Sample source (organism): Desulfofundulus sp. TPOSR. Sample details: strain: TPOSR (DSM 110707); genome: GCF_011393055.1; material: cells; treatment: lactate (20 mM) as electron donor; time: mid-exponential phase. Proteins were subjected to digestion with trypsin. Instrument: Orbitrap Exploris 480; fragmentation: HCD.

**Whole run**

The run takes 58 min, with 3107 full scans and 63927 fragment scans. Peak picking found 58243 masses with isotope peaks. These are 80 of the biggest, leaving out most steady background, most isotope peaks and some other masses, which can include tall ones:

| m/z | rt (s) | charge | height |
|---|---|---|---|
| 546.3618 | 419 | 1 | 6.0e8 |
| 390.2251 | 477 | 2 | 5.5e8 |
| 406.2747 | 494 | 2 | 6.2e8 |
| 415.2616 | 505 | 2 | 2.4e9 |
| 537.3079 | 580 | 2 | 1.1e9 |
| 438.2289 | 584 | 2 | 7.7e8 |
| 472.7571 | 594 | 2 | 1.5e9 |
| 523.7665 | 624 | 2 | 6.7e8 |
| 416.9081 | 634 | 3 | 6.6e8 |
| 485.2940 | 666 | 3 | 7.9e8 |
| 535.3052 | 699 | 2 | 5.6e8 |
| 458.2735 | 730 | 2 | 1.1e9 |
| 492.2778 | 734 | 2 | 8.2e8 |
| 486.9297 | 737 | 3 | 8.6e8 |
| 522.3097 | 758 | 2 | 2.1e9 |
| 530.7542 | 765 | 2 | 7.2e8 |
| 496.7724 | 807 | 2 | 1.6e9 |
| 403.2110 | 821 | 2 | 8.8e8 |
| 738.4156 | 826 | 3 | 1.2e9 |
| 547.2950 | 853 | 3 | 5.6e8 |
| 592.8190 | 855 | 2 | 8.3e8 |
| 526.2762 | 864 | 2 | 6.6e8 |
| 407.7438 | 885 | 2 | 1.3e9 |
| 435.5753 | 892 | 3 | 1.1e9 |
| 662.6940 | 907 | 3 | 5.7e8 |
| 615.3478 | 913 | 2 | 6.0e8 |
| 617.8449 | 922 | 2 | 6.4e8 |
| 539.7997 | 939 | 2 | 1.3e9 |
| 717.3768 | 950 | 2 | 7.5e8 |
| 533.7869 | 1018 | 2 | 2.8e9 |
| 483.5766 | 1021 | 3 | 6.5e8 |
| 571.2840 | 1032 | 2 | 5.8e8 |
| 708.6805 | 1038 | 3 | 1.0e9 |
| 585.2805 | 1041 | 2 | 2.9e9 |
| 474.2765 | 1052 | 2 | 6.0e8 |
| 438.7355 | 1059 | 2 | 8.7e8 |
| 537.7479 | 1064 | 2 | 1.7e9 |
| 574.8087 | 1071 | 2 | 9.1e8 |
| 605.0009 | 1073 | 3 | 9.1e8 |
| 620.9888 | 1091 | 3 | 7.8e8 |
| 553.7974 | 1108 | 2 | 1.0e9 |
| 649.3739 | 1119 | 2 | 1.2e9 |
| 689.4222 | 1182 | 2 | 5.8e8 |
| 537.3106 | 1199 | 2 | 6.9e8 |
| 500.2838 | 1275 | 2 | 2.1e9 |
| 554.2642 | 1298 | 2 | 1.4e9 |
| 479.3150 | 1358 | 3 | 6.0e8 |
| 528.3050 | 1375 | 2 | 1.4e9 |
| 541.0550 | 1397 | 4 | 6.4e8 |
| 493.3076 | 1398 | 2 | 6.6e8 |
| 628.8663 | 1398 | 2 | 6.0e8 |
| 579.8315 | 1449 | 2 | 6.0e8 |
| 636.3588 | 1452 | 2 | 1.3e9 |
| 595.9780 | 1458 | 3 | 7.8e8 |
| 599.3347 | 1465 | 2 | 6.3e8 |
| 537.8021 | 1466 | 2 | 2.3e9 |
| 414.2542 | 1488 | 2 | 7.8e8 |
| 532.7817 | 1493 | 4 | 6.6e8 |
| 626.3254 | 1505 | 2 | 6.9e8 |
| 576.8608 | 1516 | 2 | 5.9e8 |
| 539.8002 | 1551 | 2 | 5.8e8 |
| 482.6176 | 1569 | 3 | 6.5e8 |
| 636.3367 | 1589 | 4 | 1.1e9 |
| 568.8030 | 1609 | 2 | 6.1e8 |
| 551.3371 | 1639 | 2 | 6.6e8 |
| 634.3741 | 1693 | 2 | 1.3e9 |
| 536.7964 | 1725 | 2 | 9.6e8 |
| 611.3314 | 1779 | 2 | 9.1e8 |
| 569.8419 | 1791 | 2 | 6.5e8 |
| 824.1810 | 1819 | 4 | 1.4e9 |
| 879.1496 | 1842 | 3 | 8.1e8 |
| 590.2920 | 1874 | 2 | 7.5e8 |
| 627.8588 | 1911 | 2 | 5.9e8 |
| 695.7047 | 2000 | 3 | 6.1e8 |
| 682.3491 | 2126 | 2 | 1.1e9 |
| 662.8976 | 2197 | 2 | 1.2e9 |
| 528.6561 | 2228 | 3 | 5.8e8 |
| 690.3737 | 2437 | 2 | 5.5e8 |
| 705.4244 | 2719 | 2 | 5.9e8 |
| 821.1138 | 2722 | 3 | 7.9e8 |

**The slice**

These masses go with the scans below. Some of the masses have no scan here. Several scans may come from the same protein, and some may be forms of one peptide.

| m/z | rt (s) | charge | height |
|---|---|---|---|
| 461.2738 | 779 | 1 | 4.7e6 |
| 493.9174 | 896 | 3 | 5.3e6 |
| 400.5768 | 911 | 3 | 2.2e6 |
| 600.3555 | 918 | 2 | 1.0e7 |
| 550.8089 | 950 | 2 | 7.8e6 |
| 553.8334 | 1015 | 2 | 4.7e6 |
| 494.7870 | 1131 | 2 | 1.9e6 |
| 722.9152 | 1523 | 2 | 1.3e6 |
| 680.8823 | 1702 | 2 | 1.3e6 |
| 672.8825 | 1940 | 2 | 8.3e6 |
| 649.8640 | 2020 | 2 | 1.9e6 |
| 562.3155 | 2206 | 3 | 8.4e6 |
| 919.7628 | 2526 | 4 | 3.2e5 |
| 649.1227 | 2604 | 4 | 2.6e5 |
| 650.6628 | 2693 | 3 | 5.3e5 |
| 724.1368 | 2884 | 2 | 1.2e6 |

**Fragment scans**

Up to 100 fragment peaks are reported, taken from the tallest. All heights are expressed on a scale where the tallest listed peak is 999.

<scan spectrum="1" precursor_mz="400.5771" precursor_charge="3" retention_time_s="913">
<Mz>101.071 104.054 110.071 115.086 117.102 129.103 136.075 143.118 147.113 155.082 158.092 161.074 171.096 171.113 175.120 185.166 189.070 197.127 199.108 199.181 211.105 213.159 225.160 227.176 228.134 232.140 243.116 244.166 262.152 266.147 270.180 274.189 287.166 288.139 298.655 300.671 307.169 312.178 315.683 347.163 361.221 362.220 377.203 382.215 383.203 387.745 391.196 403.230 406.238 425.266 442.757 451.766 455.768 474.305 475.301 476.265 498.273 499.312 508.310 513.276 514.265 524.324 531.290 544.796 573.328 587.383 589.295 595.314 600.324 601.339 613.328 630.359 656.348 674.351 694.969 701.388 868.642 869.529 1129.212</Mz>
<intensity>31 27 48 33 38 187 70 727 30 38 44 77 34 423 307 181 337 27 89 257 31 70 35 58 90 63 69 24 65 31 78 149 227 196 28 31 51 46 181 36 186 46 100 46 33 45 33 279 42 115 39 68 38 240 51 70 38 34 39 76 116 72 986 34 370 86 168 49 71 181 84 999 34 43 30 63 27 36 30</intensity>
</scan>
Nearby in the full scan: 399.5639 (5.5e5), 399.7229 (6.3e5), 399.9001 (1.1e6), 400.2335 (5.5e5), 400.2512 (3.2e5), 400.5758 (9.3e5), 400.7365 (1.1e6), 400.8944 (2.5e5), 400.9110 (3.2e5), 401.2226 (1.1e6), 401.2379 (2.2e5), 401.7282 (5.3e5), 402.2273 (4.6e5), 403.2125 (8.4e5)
Sequence: TTKGPQILVSR
Posterior probability: 0.90
Marked peaks:
  175.120 y1+
  262.152 y2+
  361.221 y3+
  474.305 y4+
  587.383 y5+
  869.529 y8+
  499.312 y9++
  613.328 b6+
  307.169 b6++
  158.092 y1-NH3+
  595.314 b6-H2O+
  298.655 b6-NH3++
  101.071 imm(Q)

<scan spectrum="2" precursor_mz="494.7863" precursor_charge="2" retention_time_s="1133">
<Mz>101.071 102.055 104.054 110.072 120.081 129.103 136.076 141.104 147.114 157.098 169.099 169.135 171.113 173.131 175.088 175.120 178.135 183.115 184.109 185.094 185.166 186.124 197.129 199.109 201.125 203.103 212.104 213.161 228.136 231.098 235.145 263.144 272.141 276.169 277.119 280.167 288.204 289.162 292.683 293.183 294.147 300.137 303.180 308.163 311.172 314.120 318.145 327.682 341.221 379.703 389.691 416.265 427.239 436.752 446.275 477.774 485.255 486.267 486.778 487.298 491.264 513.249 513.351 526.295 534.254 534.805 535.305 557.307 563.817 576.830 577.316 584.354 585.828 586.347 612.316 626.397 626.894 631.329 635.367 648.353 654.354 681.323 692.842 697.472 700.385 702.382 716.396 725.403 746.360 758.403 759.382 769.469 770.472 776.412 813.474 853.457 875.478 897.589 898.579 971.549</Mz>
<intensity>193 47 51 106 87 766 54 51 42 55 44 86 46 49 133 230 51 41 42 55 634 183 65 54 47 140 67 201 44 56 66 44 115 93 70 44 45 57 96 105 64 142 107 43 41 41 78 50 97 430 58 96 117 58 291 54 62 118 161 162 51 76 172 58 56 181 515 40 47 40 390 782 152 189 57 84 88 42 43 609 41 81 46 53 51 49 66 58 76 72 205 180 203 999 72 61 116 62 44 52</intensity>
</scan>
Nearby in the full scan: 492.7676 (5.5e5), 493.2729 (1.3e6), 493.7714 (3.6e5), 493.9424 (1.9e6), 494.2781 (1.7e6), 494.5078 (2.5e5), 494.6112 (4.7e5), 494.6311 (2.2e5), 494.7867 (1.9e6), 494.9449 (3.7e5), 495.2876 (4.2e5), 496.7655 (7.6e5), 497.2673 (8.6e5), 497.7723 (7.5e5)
Sequence: LVQAMGITR
Posterior probability: 0.99
Marked peaks:
  175.120 y1+
  276.169 y2+
  446.275 y4+
  577.316 y5+
  289.162 y5++
  648.353 y6+
  776.412 y7+
  875.478 y8+
  213.161 b2+
  341.221 b3+
  631.329 y6-NH3+
  758.403 y7-H2O+
  759.382 y7-NH3+
  379.703 y7-H2O++
  185.166 a2+
  101.071 imm(Q)
  104.054 imm(M)

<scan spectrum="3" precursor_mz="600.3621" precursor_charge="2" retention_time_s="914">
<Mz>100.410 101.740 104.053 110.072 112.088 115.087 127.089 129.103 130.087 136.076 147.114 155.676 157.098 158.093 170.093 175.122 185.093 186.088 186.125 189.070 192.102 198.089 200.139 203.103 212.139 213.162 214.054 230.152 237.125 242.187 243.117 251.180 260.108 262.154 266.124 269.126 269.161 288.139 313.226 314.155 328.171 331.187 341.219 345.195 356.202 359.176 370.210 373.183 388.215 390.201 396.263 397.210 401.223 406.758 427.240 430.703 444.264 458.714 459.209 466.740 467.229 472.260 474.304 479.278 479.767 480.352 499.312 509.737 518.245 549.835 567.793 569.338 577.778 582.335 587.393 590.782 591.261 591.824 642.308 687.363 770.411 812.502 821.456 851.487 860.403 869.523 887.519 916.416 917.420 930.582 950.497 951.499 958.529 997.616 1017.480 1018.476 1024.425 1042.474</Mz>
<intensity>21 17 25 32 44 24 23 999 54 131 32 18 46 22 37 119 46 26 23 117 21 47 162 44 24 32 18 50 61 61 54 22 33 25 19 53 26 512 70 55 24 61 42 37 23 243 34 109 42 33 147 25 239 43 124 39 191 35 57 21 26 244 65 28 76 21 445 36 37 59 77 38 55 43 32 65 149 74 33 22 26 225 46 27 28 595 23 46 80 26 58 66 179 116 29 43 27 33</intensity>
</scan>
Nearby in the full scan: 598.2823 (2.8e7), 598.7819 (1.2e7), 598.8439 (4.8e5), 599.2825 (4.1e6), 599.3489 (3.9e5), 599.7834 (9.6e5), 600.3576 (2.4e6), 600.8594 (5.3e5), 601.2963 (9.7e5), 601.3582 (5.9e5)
Same neutral mass as scan 1, in a different charge state and at about the same time. The peaks in common include scan 1's y1+, y2+, y4+, y5+, y8+ and y9++.
Sequence: TTKGPQILVSR
Posterior probability: 0.99
Marked peaks:
  175.122 y1+
  262.154 y2+
  474.304 y4+
  587.393 y5+
  812.502 y7+
  406.758 y7++
  869.523 y8+
  997.616 y9+
  499.312 y9++
  549.835 y10++
  203.103 b2+
  388.215 b4+
  158.093 y1-NH3+
  185.093 b2-H2O+
  370.210 b4-H2O+
  112.088 imm(R-NH3)

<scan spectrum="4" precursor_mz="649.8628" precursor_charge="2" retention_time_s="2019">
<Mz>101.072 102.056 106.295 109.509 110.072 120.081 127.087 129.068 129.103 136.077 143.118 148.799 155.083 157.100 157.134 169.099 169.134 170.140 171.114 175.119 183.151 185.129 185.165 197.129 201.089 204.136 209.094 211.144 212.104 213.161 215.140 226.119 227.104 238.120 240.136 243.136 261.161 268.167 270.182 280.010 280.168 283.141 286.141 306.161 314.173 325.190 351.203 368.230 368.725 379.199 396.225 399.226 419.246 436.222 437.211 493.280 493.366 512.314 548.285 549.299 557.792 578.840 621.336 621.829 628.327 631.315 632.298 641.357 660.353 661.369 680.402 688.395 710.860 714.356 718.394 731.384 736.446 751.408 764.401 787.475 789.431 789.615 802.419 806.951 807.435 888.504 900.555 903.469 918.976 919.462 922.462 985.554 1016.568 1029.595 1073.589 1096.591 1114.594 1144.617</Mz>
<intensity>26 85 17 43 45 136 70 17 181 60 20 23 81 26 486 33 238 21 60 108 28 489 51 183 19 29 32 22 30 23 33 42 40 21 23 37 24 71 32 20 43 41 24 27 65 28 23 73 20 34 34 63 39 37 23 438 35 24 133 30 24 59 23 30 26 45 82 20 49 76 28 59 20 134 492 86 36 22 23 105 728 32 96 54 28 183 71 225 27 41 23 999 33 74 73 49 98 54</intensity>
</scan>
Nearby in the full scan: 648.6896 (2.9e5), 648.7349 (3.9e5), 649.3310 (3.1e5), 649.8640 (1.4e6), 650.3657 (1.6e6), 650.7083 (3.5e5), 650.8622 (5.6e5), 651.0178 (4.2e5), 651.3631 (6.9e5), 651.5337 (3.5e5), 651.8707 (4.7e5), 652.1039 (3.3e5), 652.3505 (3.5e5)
Sequence: ALEPVAGIELMR
Posterior probability: 0.99
Marked peaks:
  175.119 y1+
  306.161 y2+
  419.246 y3+
  548.285 y4+
  661.369 y5+
  718.394 y6+
  789.431 y7+
  888.504 y8+
  985.554 y9+
  493.280 y9++
  1114.594 y10+
  185.129 b2+
  314.173 b3+
  1096.591 y10-H2O+
  157.134 a2+
  641.357 precursor-NH3++
  101.072 int(AG-CO)
  129.068 int(AG)
  169.134 int(PV-CO)
  197.129 int(PV)
  209.094 int(EP-H2O)
  215.140 int(LE-CO)
  227.104 int(EP)
  243.136 int(LE)
  268.167 int(PVA)
  325.190 int(PVAG)
  102.056 imm(E)
  170.140 int(PV-CO) iso1
Probably co-isolated: LGVEIVTNAVVGK [z=2] - b2+ 171.114, y2+ 204.136, b3+ 270.182, b4+ 399.226, b5+ 512.314, y8+ 787.475, y9+ 900.555, y10+ 1029.595

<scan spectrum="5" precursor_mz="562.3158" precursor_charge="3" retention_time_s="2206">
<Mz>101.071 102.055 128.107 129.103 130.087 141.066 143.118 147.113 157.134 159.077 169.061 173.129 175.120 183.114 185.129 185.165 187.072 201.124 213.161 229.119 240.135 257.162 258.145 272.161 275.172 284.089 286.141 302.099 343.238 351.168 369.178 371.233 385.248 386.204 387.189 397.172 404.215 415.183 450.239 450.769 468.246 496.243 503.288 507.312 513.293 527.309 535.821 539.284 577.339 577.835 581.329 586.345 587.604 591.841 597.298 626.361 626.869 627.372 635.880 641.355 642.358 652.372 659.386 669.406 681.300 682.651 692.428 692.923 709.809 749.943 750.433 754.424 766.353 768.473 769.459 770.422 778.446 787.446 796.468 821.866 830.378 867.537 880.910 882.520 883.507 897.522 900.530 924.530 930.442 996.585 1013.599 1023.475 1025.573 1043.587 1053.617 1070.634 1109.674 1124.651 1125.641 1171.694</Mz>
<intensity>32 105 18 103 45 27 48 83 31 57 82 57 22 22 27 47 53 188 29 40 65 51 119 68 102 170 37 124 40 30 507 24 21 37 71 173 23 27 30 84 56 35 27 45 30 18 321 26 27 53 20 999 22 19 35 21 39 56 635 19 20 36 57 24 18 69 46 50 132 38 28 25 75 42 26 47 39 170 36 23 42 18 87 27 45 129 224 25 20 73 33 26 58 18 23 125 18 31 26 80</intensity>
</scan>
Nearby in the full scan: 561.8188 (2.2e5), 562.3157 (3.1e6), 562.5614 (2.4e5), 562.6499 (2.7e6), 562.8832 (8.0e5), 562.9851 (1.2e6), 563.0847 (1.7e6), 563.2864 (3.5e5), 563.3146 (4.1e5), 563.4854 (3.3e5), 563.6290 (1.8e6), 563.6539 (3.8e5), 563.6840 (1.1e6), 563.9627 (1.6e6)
Sequence: none found

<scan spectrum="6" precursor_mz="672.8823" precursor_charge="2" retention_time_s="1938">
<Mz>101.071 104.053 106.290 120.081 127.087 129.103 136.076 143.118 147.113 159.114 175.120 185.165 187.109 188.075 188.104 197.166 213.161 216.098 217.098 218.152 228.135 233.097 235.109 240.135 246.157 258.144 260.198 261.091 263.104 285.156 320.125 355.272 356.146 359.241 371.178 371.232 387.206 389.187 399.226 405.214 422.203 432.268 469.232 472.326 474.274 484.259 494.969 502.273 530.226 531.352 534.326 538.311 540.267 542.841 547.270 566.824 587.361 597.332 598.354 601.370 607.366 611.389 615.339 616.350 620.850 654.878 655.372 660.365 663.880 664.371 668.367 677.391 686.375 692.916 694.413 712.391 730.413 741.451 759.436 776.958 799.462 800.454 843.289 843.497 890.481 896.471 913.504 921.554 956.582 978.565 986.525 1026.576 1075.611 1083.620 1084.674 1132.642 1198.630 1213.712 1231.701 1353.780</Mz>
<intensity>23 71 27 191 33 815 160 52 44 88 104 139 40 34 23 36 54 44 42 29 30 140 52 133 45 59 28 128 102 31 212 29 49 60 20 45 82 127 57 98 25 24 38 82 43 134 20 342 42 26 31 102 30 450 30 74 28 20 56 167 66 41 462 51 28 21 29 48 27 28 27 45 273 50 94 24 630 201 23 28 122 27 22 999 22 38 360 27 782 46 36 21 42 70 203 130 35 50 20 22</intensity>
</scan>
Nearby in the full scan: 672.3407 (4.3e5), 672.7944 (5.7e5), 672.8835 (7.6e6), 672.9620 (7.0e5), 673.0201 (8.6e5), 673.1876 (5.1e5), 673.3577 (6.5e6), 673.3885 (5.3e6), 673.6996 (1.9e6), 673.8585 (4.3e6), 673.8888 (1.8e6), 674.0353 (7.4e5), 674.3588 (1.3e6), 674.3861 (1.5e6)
Sequence: MEKLIEEIIAR
Posterior probability: 0.99
Marked peaks:
  175.120 y1+
  246.157 y2+
  359.241 y3+
  472.326 y4+
  601.370 y5+
  730.413 y6+
  843.497 y7+
  956.582 y8+
  1084.674 y9+
  542.841 y9++
  1213.712 y10+
  607.366 y10++
  261.091 b2+
  389.187 b3+
  502.273 b4+
  986.525 b8+
  534.326 y9-NH3++
  598.354 y10-H2O++
  371.178 b3-H2O+
  484.259 b4-H2O+
  233.097 a2+
  474.274 a4+
  663.880 precursor-H2O++
  664.371 precursor-NH3++
  240.135 int(EK-H2O)
  258.144 int(EK)
  355.272 int(KLI)
  371.232 int(EKL)
  104.053 imm(M)
Probably co-isolated: IVGPGNLYVTLAK [z=2] - y1+ 147.113, b2+ 213.161, y2+ 218.152, y5+ 531.352, y6+ 694.413, y9+ 978.565, y11+ 1132.642

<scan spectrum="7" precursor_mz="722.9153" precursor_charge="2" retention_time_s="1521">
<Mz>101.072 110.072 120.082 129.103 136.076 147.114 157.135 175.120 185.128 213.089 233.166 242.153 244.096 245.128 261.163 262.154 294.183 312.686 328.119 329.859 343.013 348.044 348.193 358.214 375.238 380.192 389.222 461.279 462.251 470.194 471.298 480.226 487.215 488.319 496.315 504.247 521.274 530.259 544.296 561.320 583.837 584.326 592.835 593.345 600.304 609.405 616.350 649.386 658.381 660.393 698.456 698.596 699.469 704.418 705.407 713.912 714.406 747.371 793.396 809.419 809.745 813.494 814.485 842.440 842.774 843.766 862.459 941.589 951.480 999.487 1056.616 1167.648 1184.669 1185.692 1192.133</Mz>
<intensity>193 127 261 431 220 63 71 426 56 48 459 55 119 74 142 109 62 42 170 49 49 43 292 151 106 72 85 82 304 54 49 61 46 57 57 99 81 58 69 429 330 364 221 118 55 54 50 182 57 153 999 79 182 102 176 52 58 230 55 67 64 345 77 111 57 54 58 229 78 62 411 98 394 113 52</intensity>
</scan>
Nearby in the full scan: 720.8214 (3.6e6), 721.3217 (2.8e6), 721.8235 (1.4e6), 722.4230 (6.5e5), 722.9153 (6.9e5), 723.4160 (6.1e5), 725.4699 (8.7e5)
Sequence: FIQDKDPLILSR
Posterior probability: 0.99
Marked peaks:
  175.120 y1+
  262.154 y2+
  375.238 y3+
  488.319 y4+
  698.456 y6+
  813.494 y7+
  941.589 y8+
  471.298 y8++
  1056.616 y9+
  1184.669 y10+
  592.835 y10++
  649.386 y11++
  261.163 b2+
  389.222 b3+
  504.247 b4+
  747.371 b6+
  245.128 y2-NH3+
  358.214 y3-NH3+
  1167.648 y10-NH3+
  584.326 y10-NH3++
  487.215 b4-NH3+
  583.837 b10-NH3++
  233.166 a2+
  713.912 precursor-H2O++
  714.406 precursor-NH3++
  213.089 int(DP)
  242.153 int(IQ)
  244.096 int(QD)
  101.072 imm(Q)
  120.082 imm(F)

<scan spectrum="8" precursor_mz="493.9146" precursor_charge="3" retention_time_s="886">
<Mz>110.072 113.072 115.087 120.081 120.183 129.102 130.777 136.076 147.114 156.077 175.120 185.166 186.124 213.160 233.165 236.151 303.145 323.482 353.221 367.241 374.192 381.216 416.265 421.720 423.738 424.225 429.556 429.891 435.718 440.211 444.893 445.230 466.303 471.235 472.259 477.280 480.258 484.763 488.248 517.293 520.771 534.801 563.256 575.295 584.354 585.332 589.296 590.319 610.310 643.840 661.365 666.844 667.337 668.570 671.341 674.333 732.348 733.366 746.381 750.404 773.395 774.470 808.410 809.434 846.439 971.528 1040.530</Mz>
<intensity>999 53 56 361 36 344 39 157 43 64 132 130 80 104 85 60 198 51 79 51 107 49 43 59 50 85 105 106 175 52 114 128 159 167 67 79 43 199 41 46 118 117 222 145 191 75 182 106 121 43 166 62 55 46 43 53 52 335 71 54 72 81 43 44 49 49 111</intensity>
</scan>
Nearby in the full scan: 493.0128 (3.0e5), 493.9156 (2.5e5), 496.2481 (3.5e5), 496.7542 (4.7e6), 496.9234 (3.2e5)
Sequence: GRDAYLGHAVHHF
Posterior probability: 0.99
Marked peaks:
  303.145 y2+
  440.211 y3+
  610.310 y5+
  374.192 y6++
  563.256 b5+
  733.366 b7+
  435.718 b8++
  471.235 b9++
  1040.530 b10+
  520.771 b10++
  589.296 b11++
  156.077 b3-H2O++
  445.230 int(HAVH)
  110.072 imm(H)
  120.081 imm(F)
  136.076 imm(Y)

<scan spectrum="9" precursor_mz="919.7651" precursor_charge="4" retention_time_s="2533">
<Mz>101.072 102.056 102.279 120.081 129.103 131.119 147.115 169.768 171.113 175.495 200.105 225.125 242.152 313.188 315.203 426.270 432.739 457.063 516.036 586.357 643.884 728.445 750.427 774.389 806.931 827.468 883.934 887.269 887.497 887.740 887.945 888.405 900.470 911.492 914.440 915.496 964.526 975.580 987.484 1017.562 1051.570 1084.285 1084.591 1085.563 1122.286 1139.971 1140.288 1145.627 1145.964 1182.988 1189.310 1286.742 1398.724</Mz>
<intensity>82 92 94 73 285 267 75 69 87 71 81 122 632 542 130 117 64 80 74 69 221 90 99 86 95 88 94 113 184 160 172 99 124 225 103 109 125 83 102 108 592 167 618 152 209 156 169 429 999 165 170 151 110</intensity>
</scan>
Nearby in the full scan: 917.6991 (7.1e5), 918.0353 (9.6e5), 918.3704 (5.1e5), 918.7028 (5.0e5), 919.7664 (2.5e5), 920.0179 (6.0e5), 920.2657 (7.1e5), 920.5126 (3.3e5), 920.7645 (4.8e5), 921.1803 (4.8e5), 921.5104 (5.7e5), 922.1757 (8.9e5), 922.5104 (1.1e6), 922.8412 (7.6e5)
Sequence: IQAIVNELNGEKIDVIKWNPDPSKFVAAALSPAK
Posterior probability: 0.90
Marked peaks:
  147.115 y1+
  315.203 y3+
  586.357 y6+
  728.445 y8+
  1286.742 y13+
  643.884 y13++
  806.931 y16++
  1145.627 y32+++
  242.152 b2+
  313.188 b3+
  426.270 b4+
  129.103 y1-H2O+
  225.125 b2-NH3+
  750.427 b7-H2O+
  915.496 precursor-NH3++++
  101.072 imm(Q)
  102.056 imm(E)
  120.081 imm(F)
  1145.964 y32+++ iso1

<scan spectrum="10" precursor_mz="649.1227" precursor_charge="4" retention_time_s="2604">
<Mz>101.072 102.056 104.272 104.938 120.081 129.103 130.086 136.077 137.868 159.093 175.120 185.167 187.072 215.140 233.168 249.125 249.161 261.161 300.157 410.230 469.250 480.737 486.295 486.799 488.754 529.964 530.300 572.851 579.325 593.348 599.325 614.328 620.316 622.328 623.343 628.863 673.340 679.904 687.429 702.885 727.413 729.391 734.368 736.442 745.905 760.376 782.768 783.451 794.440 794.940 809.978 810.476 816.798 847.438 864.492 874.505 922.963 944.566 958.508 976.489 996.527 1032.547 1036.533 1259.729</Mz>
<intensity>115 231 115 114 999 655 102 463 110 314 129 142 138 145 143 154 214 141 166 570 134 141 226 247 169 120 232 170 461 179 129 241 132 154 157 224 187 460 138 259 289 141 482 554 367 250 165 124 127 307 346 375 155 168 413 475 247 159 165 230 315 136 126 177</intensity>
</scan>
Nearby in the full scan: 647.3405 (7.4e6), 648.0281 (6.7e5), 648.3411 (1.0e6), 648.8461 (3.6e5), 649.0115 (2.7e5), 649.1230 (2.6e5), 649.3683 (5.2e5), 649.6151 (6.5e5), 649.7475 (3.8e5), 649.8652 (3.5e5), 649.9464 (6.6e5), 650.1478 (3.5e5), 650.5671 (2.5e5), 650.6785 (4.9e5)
Sequence: unknown

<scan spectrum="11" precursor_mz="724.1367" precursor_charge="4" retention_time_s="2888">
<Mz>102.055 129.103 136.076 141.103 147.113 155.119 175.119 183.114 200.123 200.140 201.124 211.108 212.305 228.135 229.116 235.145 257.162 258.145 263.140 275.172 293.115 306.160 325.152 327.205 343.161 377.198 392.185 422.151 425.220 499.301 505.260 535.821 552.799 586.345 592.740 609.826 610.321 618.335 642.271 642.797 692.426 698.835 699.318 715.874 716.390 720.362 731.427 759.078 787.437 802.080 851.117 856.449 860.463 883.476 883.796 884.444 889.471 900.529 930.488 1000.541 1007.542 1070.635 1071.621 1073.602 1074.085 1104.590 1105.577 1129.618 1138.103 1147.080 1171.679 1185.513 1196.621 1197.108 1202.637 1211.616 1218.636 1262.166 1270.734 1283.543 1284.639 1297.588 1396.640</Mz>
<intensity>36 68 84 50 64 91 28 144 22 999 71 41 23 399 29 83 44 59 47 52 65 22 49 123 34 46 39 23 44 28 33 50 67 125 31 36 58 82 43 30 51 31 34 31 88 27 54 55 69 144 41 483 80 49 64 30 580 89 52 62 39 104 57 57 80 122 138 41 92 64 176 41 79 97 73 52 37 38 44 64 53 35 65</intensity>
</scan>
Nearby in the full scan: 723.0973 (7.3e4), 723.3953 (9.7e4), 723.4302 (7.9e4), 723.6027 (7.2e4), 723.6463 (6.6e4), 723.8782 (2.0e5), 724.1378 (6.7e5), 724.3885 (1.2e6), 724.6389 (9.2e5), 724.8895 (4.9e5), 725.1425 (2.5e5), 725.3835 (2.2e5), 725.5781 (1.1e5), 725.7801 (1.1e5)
Sequence: NIVYEEFASREGDIVTGIVQRVE[+14.0157]QK
Posterior probability: 0.45
Could also be: NIVYEEFASREGDIVTGIVQR[+14.0157]VEQK - 0.35; other - 0.20
Marked peaks (top candidate):
  147.113 y1+
  275.172 y2+
  900.529 y7+
  1070.635 y9+
  535.821 y9++
  1171.679 y10+
  586.345 y10++
  1270.734 y11+
  692.426 y12++
  1073.602 y19++
  1138.103 y20++
  759.078 y20+++
  1202.637 y21++
  802.080 y21+++
  856.449 y22+++
  889.471 y23+++
  228.135 b2+
  327.205 b3+
  129.103 y1-H2O+
  257.162 y2-H2O+
  258.145 y2-NH3+
  211.108 b2-NH3+
  200.140 a2+
  183.114 int(VT-H2O)
  201.124 int(VT)
  235.145 int(VY-CO)
  263.140 int(VY)
  293.115 int(YE)
  392.185 int(VYE)
  102.055 imm(E)
  136.076 imm(Y)

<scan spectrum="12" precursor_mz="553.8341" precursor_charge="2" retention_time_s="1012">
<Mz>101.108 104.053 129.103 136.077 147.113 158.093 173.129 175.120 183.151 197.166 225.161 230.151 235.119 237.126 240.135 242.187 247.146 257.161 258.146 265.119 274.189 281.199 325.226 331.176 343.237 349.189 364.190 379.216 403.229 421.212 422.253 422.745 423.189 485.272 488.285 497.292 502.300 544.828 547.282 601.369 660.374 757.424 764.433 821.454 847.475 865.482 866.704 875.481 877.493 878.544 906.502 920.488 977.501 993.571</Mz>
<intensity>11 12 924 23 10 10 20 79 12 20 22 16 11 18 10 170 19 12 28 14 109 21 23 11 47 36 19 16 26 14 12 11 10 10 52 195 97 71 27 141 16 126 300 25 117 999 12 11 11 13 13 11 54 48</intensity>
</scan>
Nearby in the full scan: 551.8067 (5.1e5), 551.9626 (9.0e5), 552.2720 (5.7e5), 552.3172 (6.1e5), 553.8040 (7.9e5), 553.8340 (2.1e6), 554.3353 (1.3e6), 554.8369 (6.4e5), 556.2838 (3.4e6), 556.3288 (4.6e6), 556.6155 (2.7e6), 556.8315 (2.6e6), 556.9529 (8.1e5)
Sequence: IKTYVVEVR
Posterior probability: 0.99
Marked peaks:
  175.120 y1+
  274.189 y2+
  403.229 y3+
  502.300 y4+
  601.369 y5+
  764.433 y6+
  865.482 y7+
  993.571 y8+
  497.292 y8++
  242.187 b2+
  343.237 b3+
  158.093 y1-NH3+
  257.161 y2-NH3+
  485.272 y4-NH3+
  847.475 y7-H2O+
  225.161 b2-NH3+
  325.226 b3-H2O+
  488.285 b4-H2O+
  544.828 precursor-H2O++
  230.151 int(KT)
  237.126 int(TY-CO)
  265.119 int(TY)
  364.190 int(TYV)
  101.108 imm(K)
  136.077 imm(Y)
Probably co-isolated: KGYPISGLDR [z=2] - b3+ 349.189, y5+ 547.282, y6+ 660.374, y7+ 757.424, y8+ 920.488

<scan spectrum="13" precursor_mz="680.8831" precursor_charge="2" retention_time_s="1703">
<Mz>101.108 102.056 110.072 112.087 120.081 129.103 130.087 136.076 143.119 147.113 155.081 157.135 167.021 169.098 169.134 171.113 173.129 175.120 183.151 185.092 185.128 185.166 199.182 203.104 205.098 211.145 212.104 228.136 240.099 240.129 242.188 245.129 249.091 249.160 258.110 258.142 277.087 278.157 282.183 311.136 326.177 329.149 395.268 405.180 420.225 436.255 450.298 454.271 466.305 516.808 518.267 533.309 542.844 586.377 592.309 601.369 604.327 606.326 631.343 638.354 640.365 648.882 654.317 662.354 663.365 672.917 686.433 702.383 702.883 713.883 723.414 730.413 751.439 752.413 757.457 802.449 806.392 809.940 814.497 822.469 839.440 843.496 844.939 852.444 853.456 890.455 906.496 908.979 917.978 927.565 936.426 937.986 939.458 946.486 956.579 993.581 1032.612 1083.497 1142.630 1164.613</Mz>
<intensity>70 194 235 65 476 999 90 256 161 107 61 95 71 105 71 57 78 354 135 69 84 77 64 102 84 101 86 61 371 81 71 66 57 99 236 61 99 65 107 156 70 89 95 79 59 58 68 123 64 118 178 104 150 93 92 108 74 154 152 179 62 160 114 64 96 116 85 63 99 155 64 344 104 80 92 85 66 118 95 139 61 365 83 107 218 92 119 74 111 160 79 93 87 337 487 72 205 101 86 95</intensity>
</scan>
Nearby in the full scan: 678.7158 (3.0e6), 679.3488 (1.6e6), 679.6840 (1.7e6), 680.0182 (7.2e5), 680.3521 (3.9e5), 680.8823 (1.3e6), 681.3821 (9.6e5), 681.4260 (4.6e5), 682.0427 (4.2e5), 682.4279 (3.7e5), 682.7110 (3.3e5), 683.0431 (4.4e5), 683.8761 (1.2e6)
Compared with scan 6, this peptide measures about 16.00 Da heavier. Recurring here: scan 6's y1+, y5+, y6+, y7+, y8+ and y9++. Moved by the same mass: that scan's b2+ to 277.087, b3+ to 405.180, b4+ to 518.267.
Sequence: M[+15.9949]EKLIEEIIAR
Posterior probability: 0.99
Marked peaks:
  175.120 y1+
  601.369 y5+
  730.413 y6+
  843.496 y7+
  956.579 y8+
  542.844 y9++
  277.087 b2+
  405.180 b3+
  518.267 b4+
  454.271 b4-CH4SO+
  249.091 a2+
  648.882 precursor-CH4SO++
  101.108 imm(K)
  102.056 imm(E)
  112.087 imm(R-NH3)

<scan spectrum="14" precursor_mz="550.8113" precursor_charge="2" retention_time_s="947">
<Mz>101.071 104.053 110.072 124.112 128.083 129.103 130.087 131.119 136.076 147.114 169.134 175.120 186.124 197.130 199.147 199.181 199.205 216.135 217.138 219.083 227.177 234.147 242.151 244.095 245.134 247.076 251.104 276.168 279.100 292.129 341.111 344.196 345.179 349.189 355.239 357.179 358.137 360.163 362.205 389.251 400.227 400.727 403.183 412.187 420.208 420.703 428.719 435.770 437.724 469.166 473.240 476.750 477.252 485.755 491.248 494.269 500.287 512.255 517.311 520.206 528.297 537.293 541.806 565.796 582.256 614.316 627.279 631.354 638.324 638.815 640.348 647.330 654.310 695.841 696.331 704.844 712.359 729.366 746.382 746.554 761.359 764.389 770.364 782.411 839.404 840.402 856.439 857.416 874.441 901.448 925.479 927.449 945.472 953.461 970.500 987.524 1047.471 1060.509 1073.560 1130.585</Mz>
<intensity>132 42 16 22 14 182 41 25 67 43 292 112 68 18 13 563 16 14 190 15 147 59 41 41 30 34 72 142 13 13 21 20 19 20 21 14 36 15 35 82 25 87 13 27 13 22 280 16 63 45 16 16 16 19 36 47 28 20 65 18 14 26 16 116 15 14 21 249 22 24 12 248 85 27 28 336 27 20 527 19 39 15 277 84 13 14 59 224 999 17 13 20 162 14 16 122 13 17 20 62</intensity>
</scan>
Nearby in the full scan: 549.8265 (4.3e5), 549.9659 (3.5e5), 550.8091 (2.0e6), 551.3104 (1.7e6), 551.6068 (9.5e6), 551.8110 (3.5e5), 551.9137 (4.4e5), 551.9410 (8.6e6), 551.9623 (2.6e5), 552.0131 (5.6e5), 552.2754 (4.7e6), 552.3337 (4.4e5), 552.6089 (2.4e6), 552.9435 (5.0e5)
Sequence: LLQDNQITR
Posterior probability: 0.99
Marked peaks:
  175.120 y1+
  276.168 y2+
  389.251 y3+
  517.311 y4+
  631.354 y5+
  746.382 y6+
  874.441 y7+
  437.724 y7++
  987.524 y8+
  494.269 y8++
  227.177 b2+
  355.239 b3+
  712.359 b6+
  500.287 y4-NH3+
  856.439 y7-H2O+
  857.416 y7-NH3+
  428.719 y7-H2O++
  970.500 y8-NH3+
  485.755 y8-NH3++
  199.181 a2+
  541.806 precursor-H2O++
  242.151 int(LQ)
  244.095 int(QD)
  357.179 int(LQD)
  358.137 int(QDN)
  101.071 imm(Q)
Probably co-isolated: LMDYGKYKYEQSK [z=3] - y1+ 147.114, y2+ 234.147, b2+ 245.134, b3+ 360.163, y3+ 362.205, y4+ 491.248, y5+ 654.310, y6+ 782.411, y7+ 945.472, y8+ 1073.560, y9+ 1130.585

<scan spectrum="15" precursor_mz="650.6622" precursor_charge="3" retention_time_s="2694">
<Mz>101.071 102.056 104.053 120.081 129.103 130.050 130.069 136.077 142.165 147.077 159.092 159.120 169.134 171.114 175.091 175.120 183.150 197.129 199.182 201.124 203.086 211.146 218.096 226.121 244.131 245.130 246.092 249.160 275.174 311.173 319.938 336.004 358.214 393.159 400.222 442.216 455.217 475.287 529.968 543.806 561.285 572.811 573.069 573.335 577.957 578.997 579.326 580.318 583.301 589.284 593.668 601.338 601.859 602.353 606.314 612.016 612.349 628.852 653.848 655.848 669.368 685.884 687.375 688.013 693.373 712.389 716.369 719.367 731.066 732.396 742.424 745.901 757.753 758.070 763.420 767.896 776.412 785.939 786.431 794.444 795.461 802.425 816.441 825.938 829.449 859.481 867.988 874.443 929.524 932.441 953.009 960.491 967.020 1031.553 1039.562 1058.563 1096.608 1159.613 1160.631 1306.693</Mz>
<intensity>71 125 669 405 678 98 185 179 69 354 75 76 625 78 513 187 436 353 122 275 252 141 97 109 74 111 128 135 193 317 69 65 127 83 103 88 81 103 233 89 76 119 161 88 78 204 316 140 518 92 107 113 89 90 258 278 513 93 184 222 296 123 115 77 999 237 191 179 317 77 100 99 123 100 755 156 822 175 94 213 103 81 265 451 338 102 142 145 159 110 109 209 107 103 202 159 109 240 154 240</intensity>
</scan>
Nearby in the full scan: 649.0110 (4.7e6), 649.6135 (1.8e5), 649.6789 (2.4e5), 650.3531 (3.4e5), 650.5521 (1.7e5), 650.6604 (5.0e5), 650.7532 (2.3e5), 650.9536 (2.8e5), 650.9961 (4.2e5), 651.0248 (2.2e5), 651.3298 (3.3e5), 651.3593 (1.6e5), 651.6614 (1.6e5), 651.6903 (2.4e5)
Sequence: MAPVNMFTELFGHTVKQ
Posterior probability: 0.99
Marked peaks:
  147.077 y1+
  275.174 y2+
  475.287 y4+
  612.349 y5+
  669.368 y6+
  816.441 y7+
  929.524 y8+
  1058.563 y9+
  1159.613 y10+
  580.318 y10++
  1306.693 y11+
  653.848 y11++
  719.367 y12++
  874.443 y15++
  583.301 y15+++
  203.086 b2+
  130.050 y1-NH3+
  175.091 a2+
  311.173 int(PVN)
  393.159 int(NMF)
  442.216 int(PVNM)
  589.284 int(PVNMF)
  101.071 imm(Q)
  102.056 imm(E)
  104.053 imm(M)
  120.081 imm(F)

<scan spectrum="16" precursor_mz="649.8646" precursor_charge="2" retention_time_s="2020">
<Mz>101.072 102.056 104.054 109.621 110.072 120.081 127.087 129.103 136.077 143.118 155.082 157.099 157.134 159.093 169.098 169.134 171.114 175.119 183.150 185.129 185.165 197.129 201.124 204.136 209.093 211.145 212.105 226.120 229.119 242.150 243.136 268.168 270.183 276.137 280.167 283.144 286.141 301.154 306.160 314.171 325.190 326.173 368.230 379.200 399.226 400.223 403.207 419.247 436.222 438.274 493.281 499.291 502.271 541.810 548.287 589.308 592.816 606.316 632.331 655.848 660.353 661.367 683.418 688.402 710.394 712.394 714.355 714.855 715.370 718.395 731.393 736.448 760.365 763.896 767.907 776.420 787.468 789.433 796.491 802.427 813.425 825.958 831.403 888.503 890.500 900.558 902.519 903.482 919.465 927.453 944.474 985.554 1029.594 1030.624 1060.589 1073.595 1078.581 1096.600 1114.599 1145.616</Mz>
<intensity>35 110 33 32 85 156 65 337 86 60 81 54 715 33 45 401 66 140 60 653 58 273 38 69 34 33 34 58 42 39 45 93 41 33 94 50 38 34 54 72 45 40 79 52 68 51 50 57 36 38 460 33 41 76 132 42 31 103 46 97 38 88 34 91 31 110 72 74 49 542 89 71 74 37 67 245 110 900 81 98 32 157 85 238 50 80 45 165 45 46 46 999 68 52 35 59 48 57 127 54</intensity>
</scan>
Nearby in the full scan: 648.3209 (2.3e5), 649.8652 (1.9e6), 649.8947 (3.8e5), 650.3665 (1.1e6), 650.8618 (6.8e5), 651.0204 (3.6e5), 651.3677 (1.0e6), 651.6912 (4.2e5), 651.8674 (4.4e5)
Same precursor as scan 4 and at about the same time. Recurring here: scan 4's y4+, y5+, y6+, y7+, y8+, y9+, y9++ and y10+.
Sequence: ALEPVAGIELMR
Posterior probability: 0.99
Marked peaks:
  175.119 y1+
  306.160 y2+
  419.247 y3+
  548.287 y4+
  661.367 y5+
  718.395 y6+
  789.433 y7+
  888.503 y8+
  985.554 y9+
  493.281 y9++
  1114.599 y10+
  185.129 b2+
  314.171 b3+
  1096.600 y10-H2O+
  157.134 a2+
  169.134 int(PV-CO)
  197.129 int(PV)
  242.150 int(AGI)
  243.136 int(LE)
  268.168 int(PVA)
  325.190 int(PVAG)
  326.173 int(EPV)
  438.274 int(PVAGI)
  102.056 imm(E)
  104.054 imm(M)
Probably co-isolated: LGVEIVTNAVVGK [z=2] - b2+ 171.114, y2+ 204.136, b3+ 270.183, b4+ 399.226, y7+ 688.402, y8+ 787.468, y9+ 900.558, y10+ 1029.594

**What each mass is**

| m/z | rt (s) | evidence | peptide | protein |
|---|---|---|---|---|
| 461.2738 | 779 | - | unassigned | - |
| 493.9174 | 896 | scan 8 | GRDAYLGHAVHHF | Ubiquinone/menaquinone biosynthesis C-methylase UbiE (A0A1M6M6S9) |
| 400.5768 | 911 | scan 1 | TTKGPQILVSR | nusA |
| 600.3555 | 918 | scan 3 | TTKGPQILVSR | nusA |
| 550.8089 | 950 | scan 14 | LLQDNQITR | 4Fe-4S dicluster domain-containing protein (A0A1M6DHE3) |
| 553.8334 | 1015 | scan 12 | IKTYVVEVR | nusA |
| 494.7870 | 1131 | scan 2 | LVQAMGITR | Putative 3-methyladenine DNA glycosylase (A0A1M6F6G6) |
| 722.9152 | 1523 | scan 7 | FIQDKDPLILSR | mnmG |
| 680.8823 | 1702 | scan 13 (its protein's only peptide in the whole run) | M[+15.9949]EKLIEEIIAR | 4Fe-4S ferredoxin-type domain-containing protein (A0A1M6IPT0) (rests on one peptide) |
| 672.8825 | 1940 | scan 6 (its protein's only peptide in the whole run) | MEKLIEEIIAR | 4Fe-4S ferredoxin-type domain-containing protein (A0A1M6IPT0) (rests on one peptide) |
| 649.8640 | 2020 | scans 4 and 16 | ALEPVAGIELMR | Putative 3-methyladenine DNA glycosylase (A0A1M6F6G6) |
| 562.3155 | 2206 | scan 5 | unassigned | - |
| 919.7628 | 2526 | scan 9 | IQAIVNELNGEKIDVIKWNPDPSKFVAAALSPAK | nusA |
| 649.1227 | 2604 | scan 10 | unassigned | - |
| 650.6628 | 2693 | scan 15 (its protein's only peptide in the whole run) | MAPVNMFTELFGHTVKQ | Amino acid/polyamine/organocation transporter, APC superfamily (A0A1M6JYS6) (rests on one peptide) |
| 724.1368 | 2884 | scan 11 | NIVYEEFASREGDIVTGIVQRVE[+14.0157]QK (site uncertain) | nusA |

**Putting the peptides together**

- Scans 1, 3, 9, 11 and 12: 4 peptides of Transcription termination/antitermination protein NusA (nusA, A0A1M6B4K7, Desulfofundulus thermosubterraneus). These scans cover residues 124-148, 178-186, 188-198 and 258-291 of its 361 residues.
- Scans 2, 4 and 16: 2 peptides of Putative 3-methyladenine DNA glycosylase (SAMN02745219_01379, A0A1M6F6G6, Desulfofundulus thermosubterraneus). These scans cover residues 108-119 and 137-145 of its 198 residues.